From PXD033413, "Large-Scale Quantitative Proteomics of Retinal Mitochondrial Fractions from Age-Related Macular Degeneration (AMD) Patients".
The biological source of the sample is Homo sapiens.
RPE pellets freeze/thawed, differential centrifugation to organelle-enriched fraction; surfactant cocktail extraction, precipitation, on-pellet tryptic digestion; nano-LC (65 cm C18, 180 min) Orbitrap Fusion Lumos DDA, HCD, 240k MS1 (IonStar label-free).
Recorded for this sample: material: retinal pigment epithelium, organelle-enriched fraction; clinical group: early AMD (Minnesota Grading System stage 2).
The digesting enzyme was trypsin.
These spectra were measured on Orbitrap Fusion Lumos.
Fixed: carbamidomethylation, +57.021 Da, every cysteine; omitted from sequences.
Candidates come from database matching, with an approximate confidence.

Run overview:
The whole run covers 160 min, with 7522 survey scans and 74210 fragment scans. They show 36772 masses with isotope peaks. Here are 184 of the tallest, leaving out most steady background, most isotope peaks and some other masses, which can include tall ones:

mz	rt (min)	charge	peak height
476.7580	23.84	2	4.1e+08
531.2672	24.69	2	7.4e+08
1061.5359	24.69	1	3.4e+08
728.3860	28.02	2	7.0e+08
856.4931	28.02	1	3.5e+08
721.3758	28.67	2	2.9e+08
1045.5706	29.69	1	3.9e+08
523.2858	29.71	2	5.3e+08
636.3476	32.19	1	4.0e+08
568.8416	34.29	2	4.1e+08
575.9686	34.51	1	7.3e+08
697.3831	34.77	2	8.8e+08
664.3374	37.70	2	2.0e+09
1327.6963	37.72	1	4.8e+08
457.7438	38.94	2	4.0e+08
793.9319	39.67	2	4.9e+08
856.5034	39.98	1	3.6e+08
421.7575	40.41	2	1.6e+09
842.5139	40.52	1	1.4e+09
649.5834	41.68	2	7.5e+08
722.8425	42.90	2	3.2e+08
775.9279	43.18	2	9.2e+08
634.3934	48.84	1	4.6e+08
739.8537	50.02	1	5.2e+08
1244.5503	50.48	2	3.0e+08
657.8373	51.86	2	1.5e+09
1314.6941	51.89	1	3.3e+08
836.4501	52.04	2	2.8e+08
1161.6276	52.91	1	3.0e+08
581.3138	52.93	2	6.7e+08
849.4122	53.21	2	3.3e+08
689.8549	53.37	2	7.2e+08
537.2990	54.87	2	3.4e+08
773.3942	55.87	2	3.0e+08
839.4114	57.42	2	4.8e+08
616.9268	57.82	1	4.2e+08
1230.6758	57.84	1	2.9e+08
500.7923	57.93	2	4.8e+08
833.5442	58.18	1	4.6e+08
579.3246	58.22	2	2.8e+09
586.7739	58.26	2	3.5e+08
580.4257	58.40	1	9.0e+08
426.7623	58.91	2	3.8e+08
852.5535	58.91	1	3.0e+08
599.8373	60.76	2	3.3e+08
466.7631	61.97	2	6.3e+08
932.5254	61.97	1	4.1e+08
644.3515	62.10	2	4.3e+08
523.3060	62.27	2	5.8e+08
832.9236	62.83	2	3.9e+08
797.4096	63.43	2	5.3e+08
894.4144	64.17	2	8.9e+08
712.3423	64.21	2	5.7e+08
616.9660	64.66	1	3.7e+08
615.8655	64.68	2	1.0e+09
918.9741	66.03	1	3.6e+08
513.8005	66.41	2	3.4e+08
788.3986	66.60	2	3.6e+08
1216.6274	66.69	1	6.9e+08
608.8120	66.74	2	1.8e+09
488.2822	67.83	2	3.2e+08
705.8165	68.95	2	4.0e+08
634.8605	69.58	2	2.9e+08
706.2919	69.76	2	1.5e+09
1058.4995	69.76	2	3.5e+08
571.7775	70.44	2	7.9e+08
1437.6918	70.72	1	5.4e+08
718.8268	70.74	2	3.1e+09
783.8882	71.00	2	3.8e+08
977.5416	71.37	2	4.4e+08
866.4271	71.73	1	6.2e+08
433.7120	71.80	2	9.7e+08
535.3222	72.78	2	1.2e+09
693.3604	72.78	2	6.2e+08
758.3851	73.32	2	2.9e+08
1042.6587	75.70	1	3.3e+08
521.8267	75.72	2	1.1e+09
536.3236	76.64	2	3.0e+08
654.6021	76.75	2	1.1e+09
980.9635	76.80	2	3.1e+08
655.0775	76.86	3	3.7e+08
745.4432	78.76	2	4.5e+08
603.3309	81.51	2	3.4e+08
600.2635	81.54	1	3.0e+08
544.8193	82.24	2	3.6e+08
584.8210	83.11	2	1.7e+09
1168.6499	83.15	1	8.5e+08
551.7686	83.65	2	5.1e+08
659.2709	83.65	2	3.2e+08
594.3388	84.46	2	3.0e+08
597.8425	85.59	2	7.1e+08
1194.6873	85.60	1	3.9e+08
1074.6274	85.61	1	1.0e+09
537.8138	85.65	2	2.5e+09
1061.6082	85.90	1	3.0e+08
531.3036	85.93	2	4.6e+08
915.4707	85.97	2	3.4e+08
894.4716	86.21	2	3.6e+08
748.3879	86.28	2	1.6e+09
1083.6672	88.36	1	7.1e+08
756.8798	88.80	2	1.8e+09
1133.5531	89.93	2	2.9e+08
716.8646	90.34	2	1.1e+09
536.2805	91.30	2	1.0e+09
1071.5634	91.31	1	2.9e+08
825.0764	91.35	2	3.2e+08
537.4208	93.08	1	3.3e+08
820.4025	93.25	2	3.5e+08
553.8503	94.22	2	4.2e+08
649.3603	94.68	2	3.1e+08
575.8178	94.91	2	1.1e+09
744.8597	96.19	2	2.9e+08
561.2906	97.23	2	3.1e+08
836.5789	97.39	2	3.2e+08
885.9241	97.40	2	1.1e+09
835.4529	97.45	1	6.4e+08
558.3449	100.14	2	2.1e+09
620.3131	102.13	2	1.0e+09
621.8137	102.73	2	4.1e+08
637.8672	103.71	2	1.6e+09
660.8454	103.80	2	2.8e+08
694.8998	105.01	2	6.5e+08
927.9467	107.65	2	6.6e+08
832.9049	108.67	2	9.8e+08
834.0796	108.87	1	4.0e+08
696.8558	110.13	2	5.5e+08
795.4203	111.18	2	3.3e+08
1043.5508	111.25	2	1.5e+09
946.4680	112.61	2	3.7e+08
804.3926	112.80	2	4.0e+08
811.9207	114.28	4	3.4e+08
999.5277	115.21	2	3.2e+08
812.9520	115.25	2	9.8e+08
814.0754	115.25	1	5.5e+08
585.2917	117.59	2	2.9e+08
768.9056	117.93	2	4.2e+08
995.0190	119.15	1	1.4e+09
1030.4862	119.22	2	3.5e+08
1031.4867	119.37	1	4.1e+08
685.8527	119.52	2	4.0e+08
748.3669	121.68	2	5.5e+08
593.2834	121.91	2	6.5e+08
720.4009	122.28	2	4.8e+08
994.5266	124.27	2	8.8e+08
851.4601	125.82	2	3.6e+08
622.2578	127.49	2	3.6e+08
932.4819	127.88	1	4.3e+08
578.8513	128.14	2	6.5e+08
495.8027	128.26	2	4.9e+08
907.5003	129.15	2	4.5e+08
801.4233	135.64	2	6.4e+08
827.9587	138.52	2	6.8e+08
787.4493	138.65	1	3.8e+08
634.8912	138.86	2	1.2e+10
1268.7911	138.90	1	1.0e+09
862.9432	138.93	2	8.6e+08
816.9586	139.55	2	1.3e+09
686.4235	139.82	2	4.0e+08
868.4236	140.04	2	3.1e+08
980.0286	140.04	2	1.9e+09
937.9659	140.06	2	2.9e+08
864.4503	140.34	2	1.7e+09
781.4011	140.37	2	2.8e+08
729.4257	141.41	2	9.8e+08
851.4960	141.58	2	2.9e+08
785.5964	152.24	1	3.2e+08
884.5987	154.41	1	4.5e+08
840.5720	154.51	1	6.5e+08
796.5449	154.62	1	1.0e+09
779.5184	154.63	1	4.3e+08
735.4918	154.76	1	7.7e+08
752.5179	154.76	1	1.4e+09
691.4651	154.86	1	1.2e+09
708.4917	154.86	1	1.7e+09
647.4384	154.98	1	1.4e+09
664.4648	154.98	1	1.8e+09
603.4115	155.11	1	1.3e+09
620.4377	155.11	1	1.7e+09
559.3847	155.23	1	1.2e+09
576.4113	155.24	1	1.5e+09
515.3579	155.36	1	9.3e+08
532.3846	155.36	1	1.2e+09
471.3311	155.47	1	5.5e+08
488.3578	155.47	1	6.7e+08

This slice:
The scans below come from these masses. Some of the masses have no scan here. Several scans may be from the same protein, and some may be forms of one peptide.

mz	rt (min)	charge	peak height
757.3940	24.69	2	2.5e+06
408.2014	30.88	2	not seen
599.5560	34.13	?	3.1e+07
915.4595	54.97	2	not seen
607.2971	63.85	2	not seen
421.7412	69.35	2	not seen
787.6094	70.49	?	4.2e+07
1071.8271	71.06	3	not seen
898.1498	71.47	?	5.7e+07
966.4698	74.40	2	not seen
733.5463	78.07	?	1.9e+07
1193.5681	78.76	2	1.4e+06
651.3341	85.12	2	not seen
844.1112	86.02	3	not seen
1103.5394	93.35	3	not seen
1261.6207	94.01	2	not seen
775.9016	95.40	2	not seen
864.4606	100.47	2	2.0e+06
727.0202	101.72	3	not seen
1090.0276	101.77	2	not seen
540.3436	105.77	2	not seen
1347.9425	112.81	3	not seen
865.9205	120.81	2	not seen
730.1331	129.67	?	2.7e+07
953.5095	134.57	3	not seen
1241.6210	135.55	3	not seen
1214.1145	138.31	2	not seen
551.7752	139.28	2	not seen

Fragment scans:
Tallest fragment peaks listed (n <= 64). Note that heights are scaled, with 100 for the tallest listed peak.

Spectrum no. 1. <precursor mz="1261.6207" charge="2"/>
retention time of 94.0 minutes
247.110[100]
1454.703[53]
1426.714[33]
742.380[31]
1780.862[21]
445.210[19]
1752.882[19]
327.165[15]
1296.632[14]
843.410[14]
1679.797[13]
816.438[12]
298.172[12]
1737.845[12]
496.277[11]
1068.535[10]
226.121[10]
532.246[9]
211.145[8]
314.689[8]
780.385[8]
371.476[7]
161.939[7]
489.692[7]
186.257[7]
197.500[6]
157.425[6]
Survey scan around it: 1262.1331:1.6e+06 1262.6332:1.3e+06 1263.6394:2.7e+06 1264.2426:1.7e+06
Identified fragments: 247.110 -> y2; 445.210 -> y4; 532.246 -> y5; 742.380 -> y7; 1068.535 -> y10; 816.438 -> b7; 1296.632 -> b11; 1454.703 -> b13; 1679.797 -> b15; 1780.862 -> b16; 1426.714 -> a13; 211.145 -> internal-PL; 327.165 -> internal-PQT; 496.277 -> internal-PLSPT
Putative peptide: SAPLYQRPGYYSAPQTPLSPTPM, probability 90%
Protein: Bestrophin-1 (BEST1, O76090)

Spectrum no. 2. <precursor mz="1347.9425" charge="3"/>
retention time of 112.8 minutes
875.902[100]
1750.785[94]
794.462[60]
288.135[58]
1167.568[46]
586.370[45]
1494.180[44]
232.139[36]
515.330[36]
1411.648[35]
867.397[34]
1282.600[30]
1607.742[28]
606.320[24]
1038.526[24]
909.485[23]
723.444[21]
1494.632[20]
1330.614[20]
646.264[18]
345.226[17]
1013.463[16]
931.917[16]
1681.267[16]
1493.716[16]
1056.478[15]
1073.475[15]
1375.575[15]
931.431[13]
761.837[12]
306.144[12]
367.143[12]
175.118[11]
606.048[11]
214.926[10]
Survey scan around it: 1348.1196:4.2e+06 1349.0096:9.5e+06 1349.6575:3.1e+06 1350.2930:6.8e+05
Identified fragments: 175.118 -> y1; 232.139 -> y2; 345.226 -> y3; 515.330 -> y5; 586.370 -> y6; 794.462 -> y8; 909.485 -> y9; 1038.526 -> y10; 1167.568 -> y11; 1282.600 -> y12; 1411.648 -> y13; 1750.785 -> y16; 875.902 -> y16^2+; 1013.463 -> y18^2+; 306.144 -> b3; 1056.478 -> b10; 761.837 -> y14-NH3^2+; 867.397 -> y16-NH3^2+; 288.135 -> b3-H2O; 1073.475 -> b19-H2O^2+
Putative peptide: ASFMGSTFNISLNKEEMEFQPNQEDEEDAHAGIIGR, probability 90%
Protein: Bestrophin-1 (BEST1, O76090)

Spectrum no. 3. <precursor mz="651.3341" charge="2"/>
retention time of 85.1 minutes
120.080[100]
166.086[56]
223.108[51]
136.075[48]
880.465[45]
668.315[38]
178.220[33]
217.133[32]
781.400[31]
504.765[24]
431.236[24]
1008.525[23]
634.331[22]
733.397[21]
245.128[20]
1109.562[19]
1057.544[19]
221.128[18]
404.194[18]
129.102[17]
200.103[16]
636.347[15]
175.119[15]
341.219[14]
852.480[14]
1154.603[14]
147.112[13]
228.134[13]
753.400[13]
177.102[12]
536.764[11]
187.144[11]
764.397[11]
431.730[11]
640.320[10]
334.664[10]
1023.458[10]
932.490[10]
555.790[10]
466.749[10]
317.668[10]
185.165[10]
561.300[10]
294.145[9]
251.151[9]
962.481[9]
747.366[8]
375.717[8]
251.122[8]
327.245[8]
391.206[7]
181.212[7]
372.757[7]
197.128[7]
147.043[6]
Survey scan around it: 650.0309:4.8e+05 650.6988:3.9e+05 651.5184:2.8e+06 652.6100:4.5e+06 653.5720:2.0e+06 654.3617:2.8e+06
Identified fragments: 166.086 -> y1; 223.108 -> y2; 294.145 -> y3; 1057.544 -> y10; 1154.603 -> y11; 245.128 -> b2; 668.315 -> b6; 334.664 -> b6^2+; 781.400 -> b7; 391.206 -> b7^2+; 880.465 -> b8; 1008.525 -> b9; 504.765 -> b9^2+; 404.194 -> y4-H2O; 431.730 -> b8-H2O^2+; 217.133 -> a2; 640.320 -> a6; 753.400 -> a7; 200.103 -> internal-AQ; 228.134 -> internal-VQ; 251.151 -> internal-HL; 341.219 -> internal-LVQ; 634.331 -> internal-PSAQHL; 120.080 -> immonium F
Putative peptide: FPSAQHLVQAGF, probability 99%
Protein: Bestrophin-1 (BEST1, O76090)

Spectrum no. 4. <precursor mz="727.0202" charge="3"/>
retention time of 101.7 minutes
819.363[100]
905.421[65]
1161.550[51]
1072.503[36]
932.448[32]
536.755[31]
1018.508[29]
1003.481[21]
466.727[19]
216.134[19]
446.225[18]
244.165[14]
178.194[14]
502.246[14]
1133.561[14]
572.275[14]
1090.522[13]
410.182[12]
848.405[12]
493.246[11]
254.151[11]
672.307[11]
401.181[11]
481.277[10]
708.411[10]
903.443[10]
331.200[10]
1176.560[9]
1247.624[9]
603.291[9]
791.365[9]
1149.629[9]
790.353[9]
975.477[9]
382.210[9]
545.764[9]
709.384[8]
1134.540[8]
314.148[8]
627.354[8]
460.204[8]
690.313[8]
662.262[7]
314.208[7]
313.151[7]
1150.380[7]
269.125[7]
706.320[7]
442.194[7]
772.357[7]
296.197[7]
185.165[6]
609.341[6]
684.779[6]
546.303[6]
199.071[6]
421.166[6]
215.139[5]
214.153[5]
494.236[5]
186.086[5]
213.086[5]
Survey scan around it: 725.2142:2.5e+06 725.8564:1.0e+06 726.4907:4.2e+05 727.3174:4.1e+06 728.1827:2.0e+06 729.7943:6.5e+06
Identified fragments: 244.165 -> y2; 331.200 -> y3; 446.225 -> y4; 848.405 -> y8; 905.421 -> y9; 1018.508 -> y10; 1176.560 -> y12; 1247.624 -> y13; 603.291 -> b5; 690.313 -> b6; 819.363 -> b7; 410.182 -> b7^2+; 932.448 -> b8; 466.727 -> b8^2+; 1003.481 -> b9; 502.246 -> b9^2+; 1090.522 -> b10; 545.764 -> b10^2+; 1161.550 -> b11; 672.307 -> b6-H2O; 401.181 -> b7-H2O^2+; 493.246 -> b9-H2O^2+; 1072.503 -> b10-H2O; 536.755 -> b10-H2O^2+; 572.275 -> b11-H2O^2+; 791.365 -> a7; 1133.561 -> a11; 216.134 -> internal-SK
Putative peptide: DRPSFSEIASALGDSTVDSKP, probability 99%
Protein: Inactive tyrosine-protein kinase 7 (PTK7, Q13308)

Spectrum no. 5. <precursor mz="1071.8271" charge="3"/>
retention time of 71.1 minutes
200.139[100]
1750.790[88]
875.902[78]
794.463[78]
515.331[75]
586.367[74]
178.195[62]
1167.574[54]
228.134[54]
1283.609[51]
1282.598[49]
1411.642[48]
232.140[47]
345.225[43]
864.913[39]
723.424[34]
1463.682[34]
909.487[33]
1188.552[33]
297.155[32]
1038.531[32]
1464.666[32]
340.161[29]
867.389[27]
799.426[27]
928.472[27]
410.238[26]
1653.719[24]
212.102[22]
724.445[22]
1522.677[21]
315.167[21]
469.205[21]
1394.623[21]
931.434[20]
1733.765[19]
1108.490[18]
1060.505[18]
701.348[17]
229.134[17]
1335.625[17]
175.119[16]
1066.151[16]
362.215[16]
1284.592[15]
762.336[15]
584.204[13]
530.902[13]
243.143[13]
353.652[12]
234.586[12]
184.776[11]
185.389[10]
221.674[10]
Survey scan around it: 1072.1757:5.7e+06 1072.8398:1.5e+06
Compared with scan 2, the neutral mass is about 828.35 Da lighter. Shared peaks include that scan's y8, y9, y10, y11, y12, y13, y16 and y16^2+. Moved by the same mass: that scan's b10 to 228.134 (b2 here).
Identified fragments: 175.119 -> y1; 232.140 -> y2; 345.225 -> y3; 515.331 -> y5; 586.367 -> y6; 723.424 -> y7; 362.215 -> y7^2+; 794.463 -> y8; 909.487 -> y9; 1038.531 -> y10; 1167.574 -> y11; 1282.598 -> y12; 1411.642 -> y13; 1750.790 -> y16; 875.902 -> y16^2+; 228.134 -> b2; 315.167 -> b3; 799.426 -> b7; 928.472 -> b8; 1188.552 -> b10; 1335.625 -> b11; 1463.682 -> b12; 1394.623 -> y13-NH3; 1522.677 -> y14-NH3; 1733.765 -> y16-NH3; 867.389 -> y16-NH3^2+; 297.155 -> b3-H2O; 410.238 -> b4-H2O; 200.139 -> a2; 1066.151 -> precursor-NH3^3+; 212.102 -> internal-PN; 243.143 -> internal-NK; 340.161 -> internal-QPN; 469.205 -> internal-PNQE; 1283.609 -> y12 isotope
Putative peptide: NISLNKEEMEFQPNQEDEEDAHAGIIGR, probability 99%
Protein: Bestrophin-1 (BEST1, O76090)

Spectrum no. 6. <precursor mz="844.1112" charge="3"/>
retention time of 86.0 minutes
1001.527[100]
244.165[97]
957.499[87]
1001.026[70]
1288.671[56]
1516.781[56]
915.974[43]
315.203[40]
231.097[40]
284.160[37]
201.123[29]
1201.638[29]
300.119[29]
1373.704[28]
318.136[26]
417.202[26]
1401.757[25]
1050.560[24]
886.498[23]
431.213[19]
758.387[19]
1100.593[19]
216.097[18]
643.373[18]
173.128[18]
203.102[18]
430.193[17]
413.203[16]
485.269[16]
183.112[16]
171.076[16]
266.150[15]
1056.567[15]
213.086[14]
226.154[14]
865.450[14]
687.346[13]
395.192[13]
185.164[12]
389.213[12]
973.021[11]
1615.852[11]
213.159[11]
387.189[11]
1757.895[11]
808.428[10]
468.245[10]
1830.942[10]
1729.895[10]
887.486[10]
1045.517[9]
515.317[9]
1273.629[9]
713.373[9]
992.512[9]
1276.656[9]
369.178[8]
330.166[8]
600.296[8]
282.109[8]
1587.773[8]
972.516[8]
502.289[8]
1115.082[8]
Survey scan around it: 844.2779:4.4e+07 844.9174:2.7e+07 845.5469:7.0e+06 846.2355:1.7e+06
Identified fragments: 244.165 -> y2; 315.203 -> y3; 515.317 -> y5; 643.373 -> y6; 886.498 -> y8; 1001.527 -> y9; 1100.593 -> y10; 1201.638 -> y11; 1288.671 -> y12; 1401.757 -> y13; 1516.781 -> y14; 1615.852 -> y15; 808.428 -> y15^2+; 1729.895 -> y16; 865.450 -> y16^2+; 1830.942 -> y17; 915.974 -> y17^2+; 972.516 -> y18^2+; 1001.026 -> y19^2+; 1050.560 -> y20^2+; 1115.082 -> y21^2+; 201.123 -> b2; 431.213 -> b4; 226.154 -> y2-H2O; 992.512 -> y19-NH3^2+; 183.112 -> b2-H2O; 284.160 -> b3-H2O; 413.203 -> b4-H2O; 173.128 -> a2; 203.102 -> internal-TE-CO; 213.086 -> internal-TE-H2O; 216.097 -> internal-TN; 231.097 -> internal-TE; 330.166 -> internal-TEV; 387.189 -> internal-TEVG; 430.193 -> internal-TNVD; 973.021 -> y18^2+ isotope
Putative peptide: ISTEVGITNVDLSTVDKDQSIAPK, probability 99%
Protein: Dolichyl-diphosphooligosaccharide--protein glycosyltransferase subunit 2 (RPN2, P04844)
Apparently also in the isolation window: LVTPGYVPTEQDVLR/2 at m/z 843.95, with 213.159 -> b2; 957.499 -> y8; 1056.567 -> y9; 1276.656 -> y11; 1373.704 -> y12

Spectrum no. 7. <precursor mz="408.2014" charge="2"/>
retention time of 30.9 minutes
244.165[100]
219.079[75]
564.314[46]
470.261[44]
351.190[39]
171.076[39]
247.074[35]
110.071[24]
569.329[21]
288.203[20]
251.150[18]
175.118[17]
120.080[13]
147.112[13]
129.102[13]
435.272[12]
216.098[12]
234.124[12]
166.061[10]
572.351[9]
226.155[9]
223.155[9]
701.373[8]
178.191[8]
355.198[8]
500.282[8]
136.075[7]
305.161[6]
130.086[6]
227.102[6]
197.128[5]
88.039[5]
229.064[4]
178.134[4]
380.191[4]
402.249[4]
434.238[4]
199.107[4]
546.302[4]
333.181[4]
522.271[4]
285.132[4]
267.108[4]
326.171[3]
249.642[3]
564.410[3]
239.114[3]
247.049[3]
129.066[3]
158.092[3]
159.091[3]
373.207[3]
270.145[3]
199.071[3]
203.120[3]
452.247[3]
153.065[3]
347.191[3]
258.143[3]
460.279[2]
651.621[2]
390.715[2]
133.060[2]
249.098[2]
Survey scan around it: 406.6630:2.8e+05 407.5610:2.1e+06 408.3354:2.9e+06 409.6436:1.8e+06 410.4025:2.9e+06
Identified fragments: 147.112 -> y1; 244.165 -> y2; 373.207 -> y3; 470.261 -> y4; 569.329 -> y5; 247.074 -> b2; 129.102 -> y1-H2O; 130.086 -> y1-NH3; 226.155 -> y2-H2O; 355.198 -> y3-H2O; 452.247 -> y4-H2O; 229.064 -> b2-H2O; 88.039 -> a1; 219.079 -> a2; 197.128 -> internal-VP; 199.107 -> internal-PE-CO; 227.102 -> internal-PE; 326.171 -> internal-VPE
Putative peptide: DMVPEPK, probability 99%
Protein: Cytochrome c oxidase subunit 5A, mitochondrial (COX5A, P20674)

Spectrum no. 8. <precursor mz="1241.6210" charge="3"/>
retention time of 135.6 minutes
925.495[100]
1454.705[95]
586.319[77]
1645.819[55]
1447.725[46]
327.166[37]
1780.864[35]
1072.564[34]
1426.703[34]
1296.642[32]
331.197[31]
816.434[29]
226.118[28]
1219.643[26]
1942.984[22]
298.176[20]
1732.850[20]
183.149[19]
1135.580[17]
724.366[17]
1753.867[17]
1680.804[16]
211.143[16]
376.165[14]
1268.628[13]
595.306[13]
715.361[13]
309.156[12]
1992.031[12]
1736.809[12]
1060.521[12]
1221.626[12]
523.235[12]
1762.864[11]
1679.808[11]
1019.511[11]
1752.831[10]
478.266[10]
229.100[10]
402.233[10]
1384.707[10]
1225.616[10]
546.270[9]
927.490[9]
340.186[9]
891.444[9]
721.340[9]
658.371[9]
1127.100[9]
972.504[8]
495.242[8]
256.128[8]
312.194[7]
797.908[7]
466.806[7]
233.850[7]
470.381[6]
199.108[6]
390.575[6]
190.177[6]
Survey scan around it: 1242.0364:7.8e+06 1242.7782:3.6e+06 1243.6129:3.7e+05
Relative to scan 1, the neutral mass is about 1200.61 Da heavier. Recurring here: that scan's b7, b11, b13, b15 and b16. Shifted by that mass: scan 1's y2 to 1447.725 (y13 here), y4 to 1645.819 (y15 here), y5 to 1732.850 (y16 here), y7 to 1942.984 (y18 here).
Identified fragments: 331.197 -> y3; 402.233 -> y4; 586.319 -> y6; 715.361 -> y7; 925.495 -> y9; 1072.564 -> y10; 1219.643 -> y11; 1447.725 -> y13; 724.366 -> y13^2+; 1645.819 -> y15; 1732.850 -> y16; 1942.984 -> y18; 256.128 -> b3; 816.434 -> b7; 1296.642 -> b11; 1454.705 -> b13; 1679.808 -> b15; 1780.864 -> b16; 1762.864 -> b16-H2O; 1426.703 -> a13; 183.149 -> internal-PL-CO; 199.108 -> internal-TP; 211.143 -> internal-PL; 226.118 -> internal-PQ; 229.100 -> internal-PM; 298.176 -> internal-PLS; 309.156 -> internal-PQT-H2O; 327.166 -> internal-PQT; 340.186 -> internal-PLE; 376.165 -> internal-PMF; 523.235 -> internal-PMFF; 595.306 -> internal-PLEPSA; 721.340 -> internal-PTPMFF; 1680.804 -> b15 isotope
Putative peptide: SAPLYQRPGYYSAPQTPLSPTPMFFPLEPSAPSK, probability 90%
Protein: Bestrophin-1 (BEST1, O76090)

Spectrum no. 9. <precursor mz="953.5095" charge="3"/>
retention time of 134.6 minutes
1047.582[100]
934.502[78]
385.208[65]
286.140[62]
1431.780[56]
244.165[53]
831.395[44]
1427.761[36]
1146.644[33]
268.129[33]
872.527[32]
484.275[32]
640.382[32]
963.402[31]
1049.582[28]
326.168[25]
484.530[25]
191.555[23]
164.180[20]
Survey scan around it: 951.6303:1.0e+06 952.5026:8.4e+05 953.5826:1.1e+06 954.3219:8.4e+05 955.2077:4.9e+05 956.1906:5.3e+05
Identified fragments: 244.165 -> y2; 934.502 -> y8; 1047.582 -> y9; 1146.644 -> y10; 1431.780 -> y13; 286.140 -> b3; 385.208 -> b4; 484.275 -> b5; 872.527 -> b8; 1427.761 -> b13; 268.129 -> b3-H2O
Putative peptide: VADVVIKFPEEEAPSTVLSQNLFTPK, probability 90%
Protein: Dolichyl-diphosphooligosaccharide--protein glycosyltransferase subunit 2 (RPN2, P04844)

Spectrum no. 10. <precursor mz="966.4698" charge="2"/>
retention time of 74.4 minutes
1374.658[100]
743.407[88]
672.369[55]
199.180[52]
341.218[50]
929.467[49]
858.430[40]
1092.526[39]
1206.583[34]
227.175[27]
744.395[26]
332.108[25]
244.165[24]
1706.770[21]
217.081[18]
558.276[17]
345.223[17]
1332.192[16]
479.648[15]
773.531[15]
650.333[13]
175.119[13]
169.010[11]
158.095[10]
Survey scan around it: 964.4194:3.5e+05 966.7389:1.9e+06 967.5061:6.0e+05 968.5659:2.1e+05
Identified fragments: 175.119 -> y1; 345.223 -> y3; 672.369 -> y6; 743.407 -> y7; 858.430 -> y8; 929.467 -> y9; 1092.526 -> y10; 1206.583 -> y11; 1374.658 -> y13; 227.175 -> b2; 558.276 -> b5; 158.095 -> y1-NH3; 199.180 -> a2; 217.081 -> internal-SE; 332.108 -> internal-SED
Putative peptide: LLSEDPANYADAPTEGIR, probability 99%
Protein: 5-oxoprolinase (OPLAH, O14841)

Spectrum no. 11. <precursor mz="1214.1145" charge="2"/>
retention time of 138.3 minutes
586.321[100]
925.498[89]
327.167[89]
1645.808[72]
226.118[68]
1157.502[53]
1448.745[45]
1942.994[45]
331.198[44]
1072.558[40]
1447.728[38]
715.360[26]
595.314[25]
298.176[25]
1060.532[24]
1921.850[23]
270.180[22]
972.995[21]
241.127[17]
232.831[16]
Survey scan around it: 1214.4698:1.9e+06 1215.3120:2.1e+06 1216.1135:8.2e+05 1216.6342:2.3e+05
Relative to scan 8, this peptide measures about 1295.63 Da lighter. Shared peaks include that scan's y3, y6, y7, y9, y10, y13, y15 and y18.
Identified fragments: 331.198 -> y3; 586.321 -> y6; 715.360 -> y7; 925.498 -> y9; 1072.558 -> y10; 1447.728 -> y13; 1645.808 -> y15; 1942.994 -> y18; 1060.532 -> b11-NH3; 226.118 -> internal-PQ; 298.176 -> internal-PLS; 327.167 -> internal-PQT
Putative peptide: SAPQTPLSPTPMFFPLEPSAPSK, probability 90%
Protein: Bestrophin-1 (BEST1, O76090)

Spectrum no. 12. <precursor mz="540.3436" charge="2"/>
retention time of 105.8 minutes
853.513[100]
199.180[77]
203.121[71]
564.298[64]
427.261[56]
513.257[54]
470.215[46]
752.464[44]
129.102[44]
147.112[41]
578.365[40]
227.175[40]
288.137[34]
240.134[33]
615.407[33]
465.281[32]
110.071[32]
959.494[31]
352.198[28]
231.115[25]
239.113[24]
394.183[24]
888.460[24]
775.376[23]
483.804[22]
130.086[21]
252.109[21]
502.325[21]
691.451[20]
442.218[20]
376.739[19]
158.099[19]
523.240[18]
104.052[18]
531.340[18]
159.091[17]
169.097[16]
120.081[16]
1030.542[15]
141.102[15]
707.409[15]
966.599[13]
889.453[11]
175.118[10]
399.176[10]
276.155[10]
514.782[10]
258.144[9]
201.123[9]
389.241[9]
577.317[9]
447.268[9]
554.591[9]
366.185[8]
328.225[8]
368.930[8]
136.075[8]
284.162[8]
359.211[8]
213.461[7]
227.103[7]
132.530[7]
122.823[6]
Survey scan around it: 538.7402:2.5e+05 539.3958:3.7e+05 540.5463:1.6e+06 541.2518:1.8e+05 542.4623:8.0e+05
Identified fragments: 147.112 -> y1; 276.155 -> y2; 389.241 -> y3; 502.325 -> y4; 615.407 -> y5; 752.464 -> y6; 376.739 -> y6^2+; 853.513 -> y7; 427.261 -> y7^2+; 966.599 -> y8; 483.804 -> y8^2+; 227.175 -> b2; 328.225 -> b3; 465.281 -> b4; 578.365 -> b5; 691.451 -> b6; 129.102 -> y1-H2O; 130.086 -> y1-NH3; 258.144 -> y2-H2O; 447.268 -> b4-H2O; 199.180 -> a2; 531.340 -> precursor-H2O^2+; 239.113 -> internal-TH; 352.198 -> internal-LTH; 110.071 -> immonium H
Putative peptide: LLTHLLLEK, probability 99%
Protein: Retinol dehydrogenase 11 (RDH11, Q8TC12)

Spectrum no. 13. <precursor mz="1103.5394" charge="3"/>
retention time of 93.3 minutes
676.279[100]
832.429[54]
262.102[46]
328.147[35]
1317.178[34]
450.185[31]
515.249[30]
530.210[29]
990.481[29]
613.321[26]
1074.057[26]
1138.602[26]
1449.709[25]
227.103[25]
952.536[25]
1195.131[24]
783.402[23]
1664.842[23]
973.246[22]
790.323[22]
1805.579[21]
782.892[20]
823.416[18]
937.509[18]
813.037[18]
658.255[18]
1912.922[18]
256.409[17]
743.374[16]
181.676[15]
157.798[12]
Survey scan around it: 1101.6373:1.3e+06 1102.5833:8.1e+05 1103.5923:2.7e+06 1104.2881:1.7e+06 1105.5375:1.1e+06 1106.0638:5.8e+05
Identified fragments: none made
Putative peptide: unidentified

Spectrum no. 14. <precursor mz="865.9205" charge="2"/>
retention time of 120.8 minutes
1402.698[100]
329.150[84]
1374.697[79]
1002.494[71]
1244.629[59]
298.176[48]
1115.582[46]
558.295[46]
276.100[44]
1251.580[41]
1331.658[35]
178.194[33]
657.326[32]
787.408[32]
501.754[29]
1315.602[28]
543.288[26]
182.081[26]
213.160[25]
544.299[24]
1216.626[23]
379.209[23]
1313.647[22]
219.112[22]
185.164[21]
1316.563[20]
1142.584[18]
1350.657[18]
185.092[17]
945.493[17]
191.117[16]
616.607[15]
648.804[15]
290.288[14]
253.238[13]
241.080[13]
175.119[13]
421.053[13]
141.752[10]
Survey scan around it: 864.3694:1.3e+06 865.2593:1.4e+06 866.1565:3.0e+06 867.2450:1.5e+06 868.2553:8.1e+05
Identified fragments: 182.081 -> y1; 329.150 -> y2; 543.288 -> b5; 787.408 -> b7; 1002.494 -> b9; 501.754 -> b9^2+; 1115.582 -> b10; 558.295 -> b10^2+; 1244.629 -> b11; 1331.658 -> b12; 1402.698 -> b13; 1313.647 -> b12-H2O; 657.326 -> b12-H2O^2+; 1216.626 -> a11; 1374.697 -> a13; 191.117 -> internal-AF-CO; 219.112 -> internal-AF
Putative peptide: ASLDRPFTNLESAFY, probability 99%
Protein: Dolichyl-diphosphooligosaccharide--protein glycosyltransferase subunit 2 (RPN2, P04844)

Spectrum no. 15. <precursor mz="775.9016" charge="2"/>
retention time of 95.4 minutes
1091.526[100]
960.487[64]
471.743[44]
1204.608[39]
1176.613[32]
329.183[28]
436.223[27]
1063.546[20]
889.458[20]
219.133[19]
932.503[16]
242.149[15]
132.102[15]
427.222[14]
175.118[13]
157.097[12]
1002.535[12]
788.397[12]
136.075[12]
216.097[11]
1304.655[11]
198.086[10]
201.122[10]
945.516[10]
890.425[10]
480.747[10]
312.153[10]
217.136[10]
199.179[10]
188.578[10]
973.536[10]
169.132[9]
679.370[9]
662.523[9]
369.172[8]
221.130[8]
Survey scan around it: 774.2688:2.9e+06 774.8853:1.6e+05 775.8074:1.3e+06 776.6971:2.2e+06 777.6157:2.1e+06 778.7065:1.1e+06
Identified fragments: 132.102 -> y1; 219.133 -> y2; 788.397 -> b7; 889.458 -> b8; 960.487 -> b9; 480.747 -> b9^2+; 1091.526 -> b10; 1204.608 -> b11; 201.122 -> y2-H2O; 329.183 -> y3-H2O; 436.223 -> b4-NH3; 471.743 -> b9-H2O^2+; 1176.613 -> a11; 198.086 -> internal-QS-H2O; 216.097 -> internal-QS; 242.149 -> internal-LQ; 136.075 -> immonium Y
Putative peptide: QARPTYATAMLQSL, probability 99%
Protein: Unconventional myosin-VI (MYO6, Q9UM54)

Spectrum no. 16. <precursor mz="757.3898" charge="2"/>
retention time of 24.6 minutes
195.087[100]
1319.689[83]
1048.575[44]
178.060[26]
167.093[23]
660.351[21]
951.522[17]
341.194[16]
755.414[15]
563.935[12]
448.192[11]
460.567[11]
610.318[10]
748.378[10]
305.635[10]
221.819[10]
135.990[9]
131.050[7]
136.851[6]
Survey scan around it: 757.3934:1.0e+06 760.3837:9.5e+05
Identified fragments: 341.194 -> y3; 951.522 -> y9; 1048.575 -> y10; 1319.689 -> y13; 660.351 -> y13^2+; 195.087 -> b2; 448.192 -> b5-H2O; 167.093 -> a2; 748.378 -> precursor-H2O^2+
Putative peptide: GHPSSPPVVDTVHGK, probability 90%
Protein: Liver carboxylesterase 1 (CES1, P23141)

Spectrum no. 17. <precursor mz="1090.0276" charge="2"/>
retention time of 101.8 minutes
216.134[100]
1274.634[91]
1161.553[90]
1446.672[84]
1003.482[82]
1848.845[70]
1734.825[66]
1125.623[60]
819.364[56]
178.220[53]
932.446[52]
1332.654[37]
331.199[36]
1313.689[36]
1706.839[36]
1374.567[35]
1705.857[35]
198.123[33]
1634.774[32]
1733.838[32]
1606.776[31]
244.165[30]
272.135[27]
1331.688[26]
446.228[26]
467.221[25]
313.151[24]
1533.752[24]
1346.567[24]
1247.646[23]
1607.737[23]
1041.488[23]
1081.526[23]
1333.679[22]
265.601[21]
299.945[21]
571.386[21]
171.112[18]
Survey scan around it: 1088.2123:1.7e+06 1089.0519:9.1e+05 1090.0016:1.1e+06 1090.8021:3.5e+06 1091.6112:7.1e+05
The same neutral mass as scan 4, at another charge and at about the same time. Shared peaks include scan 4's b7, b8, b9, b11, y2, y3 and y4.
Identified fragments: 244.165 -> y2; 331.199 -> y3; 446.228 -> y4; 272.135 -> b2; 819.364 -> b7; 932.446 -> b8; 1003.482 -> b9; 1161.553 -> b11; 1274.634 -> b12; 1446.672 -> b14; 1634.774 -> b16; 1733.838 -> b17; 1848.845 -> b18; 1606.776 -> a16; 1081.526 -> precursor-NH3^2+; 171.112 -> internal-LG; 198.123 -> internal-SK-H2O; 216.134 -> internal-SK
Putative peptide: DRPSFSEIASALGDSTVDSKP, probability 99%
Protein: Inactive tyrosine-protein kinase 7 (PTK7, Q13308)

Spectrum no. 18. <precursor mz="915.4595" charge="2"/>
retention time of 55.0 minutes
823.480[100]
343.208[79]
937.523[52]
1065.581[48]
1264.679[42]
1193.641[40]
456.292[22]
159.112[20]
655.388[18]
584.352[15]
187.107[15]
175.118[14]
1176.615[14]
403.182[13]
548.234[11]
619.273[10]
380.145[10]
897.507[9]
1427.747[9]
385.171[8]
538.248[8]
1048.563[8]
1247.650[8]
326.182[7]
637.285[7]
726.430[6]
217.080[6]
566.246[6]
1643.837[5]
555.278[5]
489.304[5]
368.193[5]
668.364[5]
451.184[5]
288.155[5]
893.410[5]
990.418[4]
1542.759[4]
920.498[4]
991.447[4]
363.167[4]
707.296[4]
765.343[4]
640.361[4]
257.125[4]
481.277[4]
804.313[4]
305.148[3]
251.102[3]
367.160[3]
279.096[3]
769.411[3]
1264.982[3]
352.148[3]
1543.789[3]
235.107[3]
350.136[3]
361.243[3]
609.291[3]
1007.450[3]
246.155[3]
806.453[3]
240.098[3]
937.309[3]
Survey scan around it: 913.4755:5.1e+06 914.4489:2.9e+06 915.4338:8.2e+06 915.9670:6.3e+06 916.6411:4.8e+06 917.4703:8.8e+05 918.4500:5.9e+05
Identified fragments: 175.118 -> y1; 246.155 -> y2; 343.208 -> y3; 456.292 -> y4; 584.352 -> y5; 655.388 -> y6; 726.430 -> y7; 823.480 -> y8; 937.523 -> y9; 1065.581 -> y10; 1193.641 -> y11; 1264.679 -> y12; 1427.747 -> y13; 1542.759 -> y14; 1643.837 -> y15; 187.107 -> b2; 288.155 -> b3; 403.182 -> b4; 566.246 -> b5; 637.285 -> b6; 765.343 -> b7; 893.410 -> b8; 1007.450 -> b9; 326.182 -> y3-NH3; 806.453 -> y8-NH3; 920.498 -> y9-NH3; 1048.563 -> y10-NH3; 1176.615 -> y11-NH3; 1247.650 -> y12-NH3; 385.171 -> b4-H2O; 548.234 -> b5-H2O; 619.273 -> b6-H2O; 990.418 -> b9-NH3; 159.112 -> a2; 538.248 -> a5; 609.291 -> a6; 217.080 -> internal-TD; 235.107 -> internal-YA; 251.102 -> internal-DY-CO; 257.125 -> internal-QQ; 279.096 -> internal-DY; 350.136 -> internal-DYA; 363.167 -> internal-YAQ; 368.193 -> internal-PAAQ; 380.145 -> internal-TDY; 451.184 -> internal-TDYA; 481.277 -> internal-PAAQI
Putative peptide: SVTDYAQQNPAAQIPAR, probability 99%
Protein: a variant or close relative of Unconventional myosin-VI (MYO6, Q9UM54)

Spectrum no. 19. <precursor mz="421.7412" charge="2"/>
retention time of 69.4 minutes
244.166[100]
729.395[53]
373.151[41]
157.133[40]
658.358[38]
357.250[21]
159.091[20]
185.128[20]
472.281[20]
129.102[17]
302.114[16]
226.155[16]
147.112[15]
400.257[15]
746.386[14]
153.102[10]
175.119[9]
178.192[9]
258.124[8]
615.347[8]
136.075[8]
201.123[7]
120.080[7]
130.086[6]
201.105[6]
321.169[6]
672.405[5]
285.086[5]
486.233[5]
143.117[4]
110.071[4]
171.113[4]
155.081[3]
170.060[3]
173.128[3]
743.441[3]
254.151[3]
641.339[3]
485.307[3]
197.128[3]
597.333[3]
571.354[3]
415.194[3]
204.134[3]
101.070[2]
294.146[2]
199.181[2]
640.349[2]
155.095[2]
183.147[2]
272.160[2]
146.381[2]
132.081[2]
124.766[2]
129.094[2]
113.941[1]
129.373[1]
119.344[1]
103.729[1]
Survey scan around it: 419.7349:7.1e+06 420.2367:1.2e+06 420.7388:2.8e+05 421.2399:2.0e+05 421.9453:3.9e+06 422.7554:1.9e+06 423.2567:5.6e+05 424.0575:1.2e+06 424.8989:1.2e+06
Identified fragments: 147.112 -> y1; 244.166 -> y2; 357.250 -> y3; 472.281 -> y4; 658.358 -> y5; 729.395 -> y6; 185.128 -> b2; 486.233 -> b4; 129.102 -> y1-H2O; 130.086 -> y1-NH3; 226.155 -> y2-H2O; 640.349 -> y5-H2O; 641.339 -> y5-NH3; 321.169 -> y5-NH3^2+; 157.133 -> a2; 258.124 -> internal-AW; 302.114 -> internal-WD; 373.151 -> internal-AWD; 159.091 -> immonium W
Putative peptide: IAWDLPK, probability 99%
Protein: Polypeptide N-acetylgalactosaminyltransferase 10 (GALNT10, Q86SR1)

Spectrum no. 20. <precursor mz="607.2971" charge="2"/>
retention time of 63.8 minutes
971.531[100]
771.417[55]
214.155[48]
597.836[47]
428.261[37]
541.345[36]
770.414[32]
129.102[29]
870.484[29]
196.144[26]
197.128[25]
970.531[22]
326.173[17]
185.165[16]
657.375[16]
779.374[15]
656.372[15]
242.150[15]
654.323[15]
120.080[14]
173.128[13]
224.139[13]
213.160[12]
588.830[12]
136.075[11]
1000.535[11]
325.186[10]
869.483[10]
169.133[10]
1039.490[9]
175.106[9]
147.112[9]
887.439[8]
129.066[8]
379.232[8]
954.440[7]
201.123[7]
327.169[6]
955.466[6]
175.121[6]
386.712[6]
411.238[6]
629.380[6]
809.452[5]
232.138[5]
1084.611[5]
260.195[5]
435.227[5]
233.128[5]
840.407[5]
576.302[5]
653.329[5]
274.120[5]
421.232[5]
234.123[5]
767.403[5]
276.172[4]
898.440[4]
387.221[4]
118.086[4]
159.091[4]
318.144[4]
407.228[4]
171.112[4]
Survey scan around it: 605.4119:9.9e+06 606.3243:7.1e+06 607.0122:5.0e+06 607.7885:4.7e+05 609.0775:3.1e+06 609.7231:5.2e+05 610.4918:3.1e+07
Identified fragments: 118.086 -> y1; 175.106 -> y2; 435.227 -> y4; 276.172 -> b2; 779.374 -> b7; 1039.490 -> b9; 411.238 -> a3; 120.080 -> immonium F; 136.075 -> immonium Y
Putative peptide: KFYGPEGPYGV, probability 60%
Protein: Membrane-associated progesterone receptor component 1 (PGRMC1, O00264), if the peptide is right

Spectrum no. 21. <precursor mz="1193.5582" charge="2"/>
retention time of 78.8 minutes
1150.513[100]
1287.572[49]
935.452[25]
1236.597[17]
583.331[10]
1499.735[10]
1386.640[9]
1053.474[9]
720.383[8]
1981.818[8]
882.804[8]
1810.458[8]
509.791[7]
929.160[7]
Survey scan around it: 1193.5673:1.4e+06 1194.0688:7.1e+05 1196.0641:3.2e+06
Identified fragments: 1053.474 -> y9; 1150.513 -> y10; 1287.572 -> y11; 1386.640 -> y12; 1499.735 -> y13; 935.452 -> y16^2+; 1236.597 -> b11; 720.383 -> internal-PLCLVH
Putative peptide: SSLNDPLCLVHPSSETCNSIR, probability 90%
Protein: Prominin-1 (PROM1, O43490)

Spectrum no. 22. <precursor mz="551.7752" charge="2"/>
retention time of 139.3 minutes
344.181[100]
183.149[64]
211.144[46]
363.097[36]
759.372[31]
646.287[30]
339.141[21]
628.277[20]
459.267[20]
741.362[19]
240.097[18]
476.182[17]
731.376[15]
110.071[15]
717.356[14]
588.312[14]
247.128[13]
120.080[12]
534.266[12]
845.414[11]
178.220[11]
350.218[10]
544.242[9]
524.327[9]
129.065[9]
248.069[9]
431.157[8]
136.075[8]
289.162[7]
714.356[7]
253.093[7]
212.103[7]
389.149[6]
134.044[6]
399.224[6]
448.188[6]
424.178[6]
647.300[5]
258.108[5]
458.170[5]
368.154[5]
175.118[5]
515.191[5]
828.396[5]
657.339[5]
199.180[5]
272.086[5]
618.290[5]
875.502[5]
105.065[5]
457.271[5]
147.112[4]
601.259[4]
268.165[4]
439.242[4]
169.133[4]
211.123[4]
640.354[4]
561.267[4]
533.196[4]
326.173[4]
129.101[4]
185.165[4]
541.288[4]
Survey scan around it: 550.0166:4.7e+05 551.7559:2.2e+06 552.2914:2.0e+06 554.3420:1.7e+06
Identified fragments: 134.044 -> y1; 247.128 -> y2; 344.181 -> y3; 457.271 -> y4; 248.069 -> b2; 363.097 -> b3; 476.182 -> b4; 646.287 -> b6; 759.372 -> b7; 326.173 -> y3-H2O; 458.170 -> b4-H2O; 628.277 -> b6-H2O; 741.362 -> b7-H2O; 448.188 -> a4; 618.290 -> a6; 731.376 -> a7; 268.165 -> internal-GLP; 389.149 -> internal-CDL; 399.224 -> internal-DLLG
Putative peptide: SCDLLGLPID, probability 98%
Protein: Retinol dehydrogenase 11 (RDH11, Q8TC12)

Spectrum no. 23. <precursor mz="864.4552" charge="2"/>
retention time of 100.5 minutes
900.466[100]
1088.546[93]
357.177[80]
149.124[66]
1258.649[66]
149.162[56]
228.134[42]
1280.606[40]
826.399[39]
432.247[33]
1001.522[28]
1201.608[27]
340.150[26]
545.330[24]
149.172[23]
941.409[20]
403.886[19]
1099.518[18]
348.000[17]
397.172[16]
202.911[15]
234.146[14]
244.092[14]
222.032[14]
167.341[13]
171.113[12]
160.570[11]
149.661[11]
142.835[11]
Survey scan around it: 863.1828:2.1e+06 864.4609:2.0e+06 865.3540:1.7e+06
Identified fragments: 432.247 -> y4; 545.330 -> y5; 900.466 -> y8; 1001.522 -> y9; 1088.546 -> y10; 1258.649 -> y12; 228.134 -> b2; 357.177 -> b3; 340.150 -> b3-NH3; 171.113 -> internal-LG; 244.092 -> internal-NE
Putative peptide: LNELGISTPEELGLDK, probability 99%
Protein: Cytochrome c oxidase subunit 5A, mitochondrial (COX5A, P20674)

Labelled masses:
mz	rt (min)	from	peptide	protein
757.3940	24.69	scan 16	GHPSSPPVVDTVHGK	CES1
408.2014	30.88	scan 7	DMVPEPK	COX5A
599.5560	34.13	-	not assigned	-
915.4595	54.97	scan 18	SVTDYAQQNPAAQIPAR	a variant or close relative of MYO6
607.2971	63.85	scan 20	KFYGPEGPYGV (uncertain)	PGRMC1, if the peptide is right
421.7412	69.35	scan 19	IAWDLPK	GALNT10
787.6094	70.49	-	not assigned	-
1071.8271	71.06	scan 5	NISLNKEEMEFQPNQEDEEDAHAGIIGR	BEST1
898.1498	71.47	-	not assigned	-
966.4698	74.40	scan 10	LLSEDPANYADAPTEGIR	OPLAH
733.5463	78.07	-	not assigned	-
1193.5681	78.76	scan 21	SSLNDPLCLVHPSSETCNSIR	PROM1
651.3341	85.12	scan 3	FPSAQHLVQAGF	BEST1
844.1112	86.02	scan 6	ISTEVGITNVDLSTVDKDQSIAPK	RPN2
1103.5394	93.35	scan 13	not assigned	-
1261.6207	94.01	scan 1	SAPLYQRPGYYSAPQTPLSPTPM	BEST1
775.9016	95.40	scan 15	QARPTYATAMLQSL	MYO6
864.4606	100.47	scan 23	LNELGISTPEELGLDK	COX5A
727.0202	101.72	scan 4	DRPSFSEIASALGDSTVDSKP	PTK7
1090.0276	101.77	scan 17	DRPSFSEIASALGDSTVDSKP	PTK7
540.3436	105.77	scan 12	LLTHLLLEK	RDH11
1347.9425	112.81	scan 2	ASFMGSTFNISLNKEEMEFQPNQEDEEDAHAGIIGR	BEST1
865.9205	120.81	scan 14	ASLDRPFTNLESAFY	RPN2
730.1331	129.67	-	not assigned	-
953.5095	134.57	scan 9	VADVVIKFPEEEAPSTVLSQNLFTPK	RPN2
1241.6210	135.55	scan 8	SAPLYQRPGYYSAPQTPLSPTPMFFPLEPSAPSK	BEST1
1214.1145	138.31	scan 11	SAPQTPLSPTPMFFPLEPSAPSK	BEST1
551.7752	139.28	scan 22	SCDLLGLPID	RDH11

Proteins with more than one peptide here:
- Scans 1, 2, 3, 5, 8 and 11: 6 peptides of Bestrophin-1 (BEST1, O76090). These scans cover residues 151-162, 357-392 and 455-488 of its 585 residues.
- Scans 6, 9 and 14: 3 peptides of Dolichyl-diphosphooligosaccharide--protein glycosyltransferase subunit 2 (RPN2, P04844). These scans cover residues 39-53, 369-392 and 498-523 of its 631 residues.
- Scans 7 and 23: 2 peptides of Cytochrome c oxidase subunit 5A, mitochondrial (COX5A, P20674). These scans cover residues 81-87 and 134-149 of its 150 residues.
- Scans 12 and 22: 2 peptides of Retinol dehydrogenase 11 (RDH11, Q8TC12). These scans cover residues 155-163 and 309-318 of its 318 residues.
- Scans 15 and 18: 2 peptides of Unconventional myosin-VI (MYO6, Q9UM54) or of its close relatives.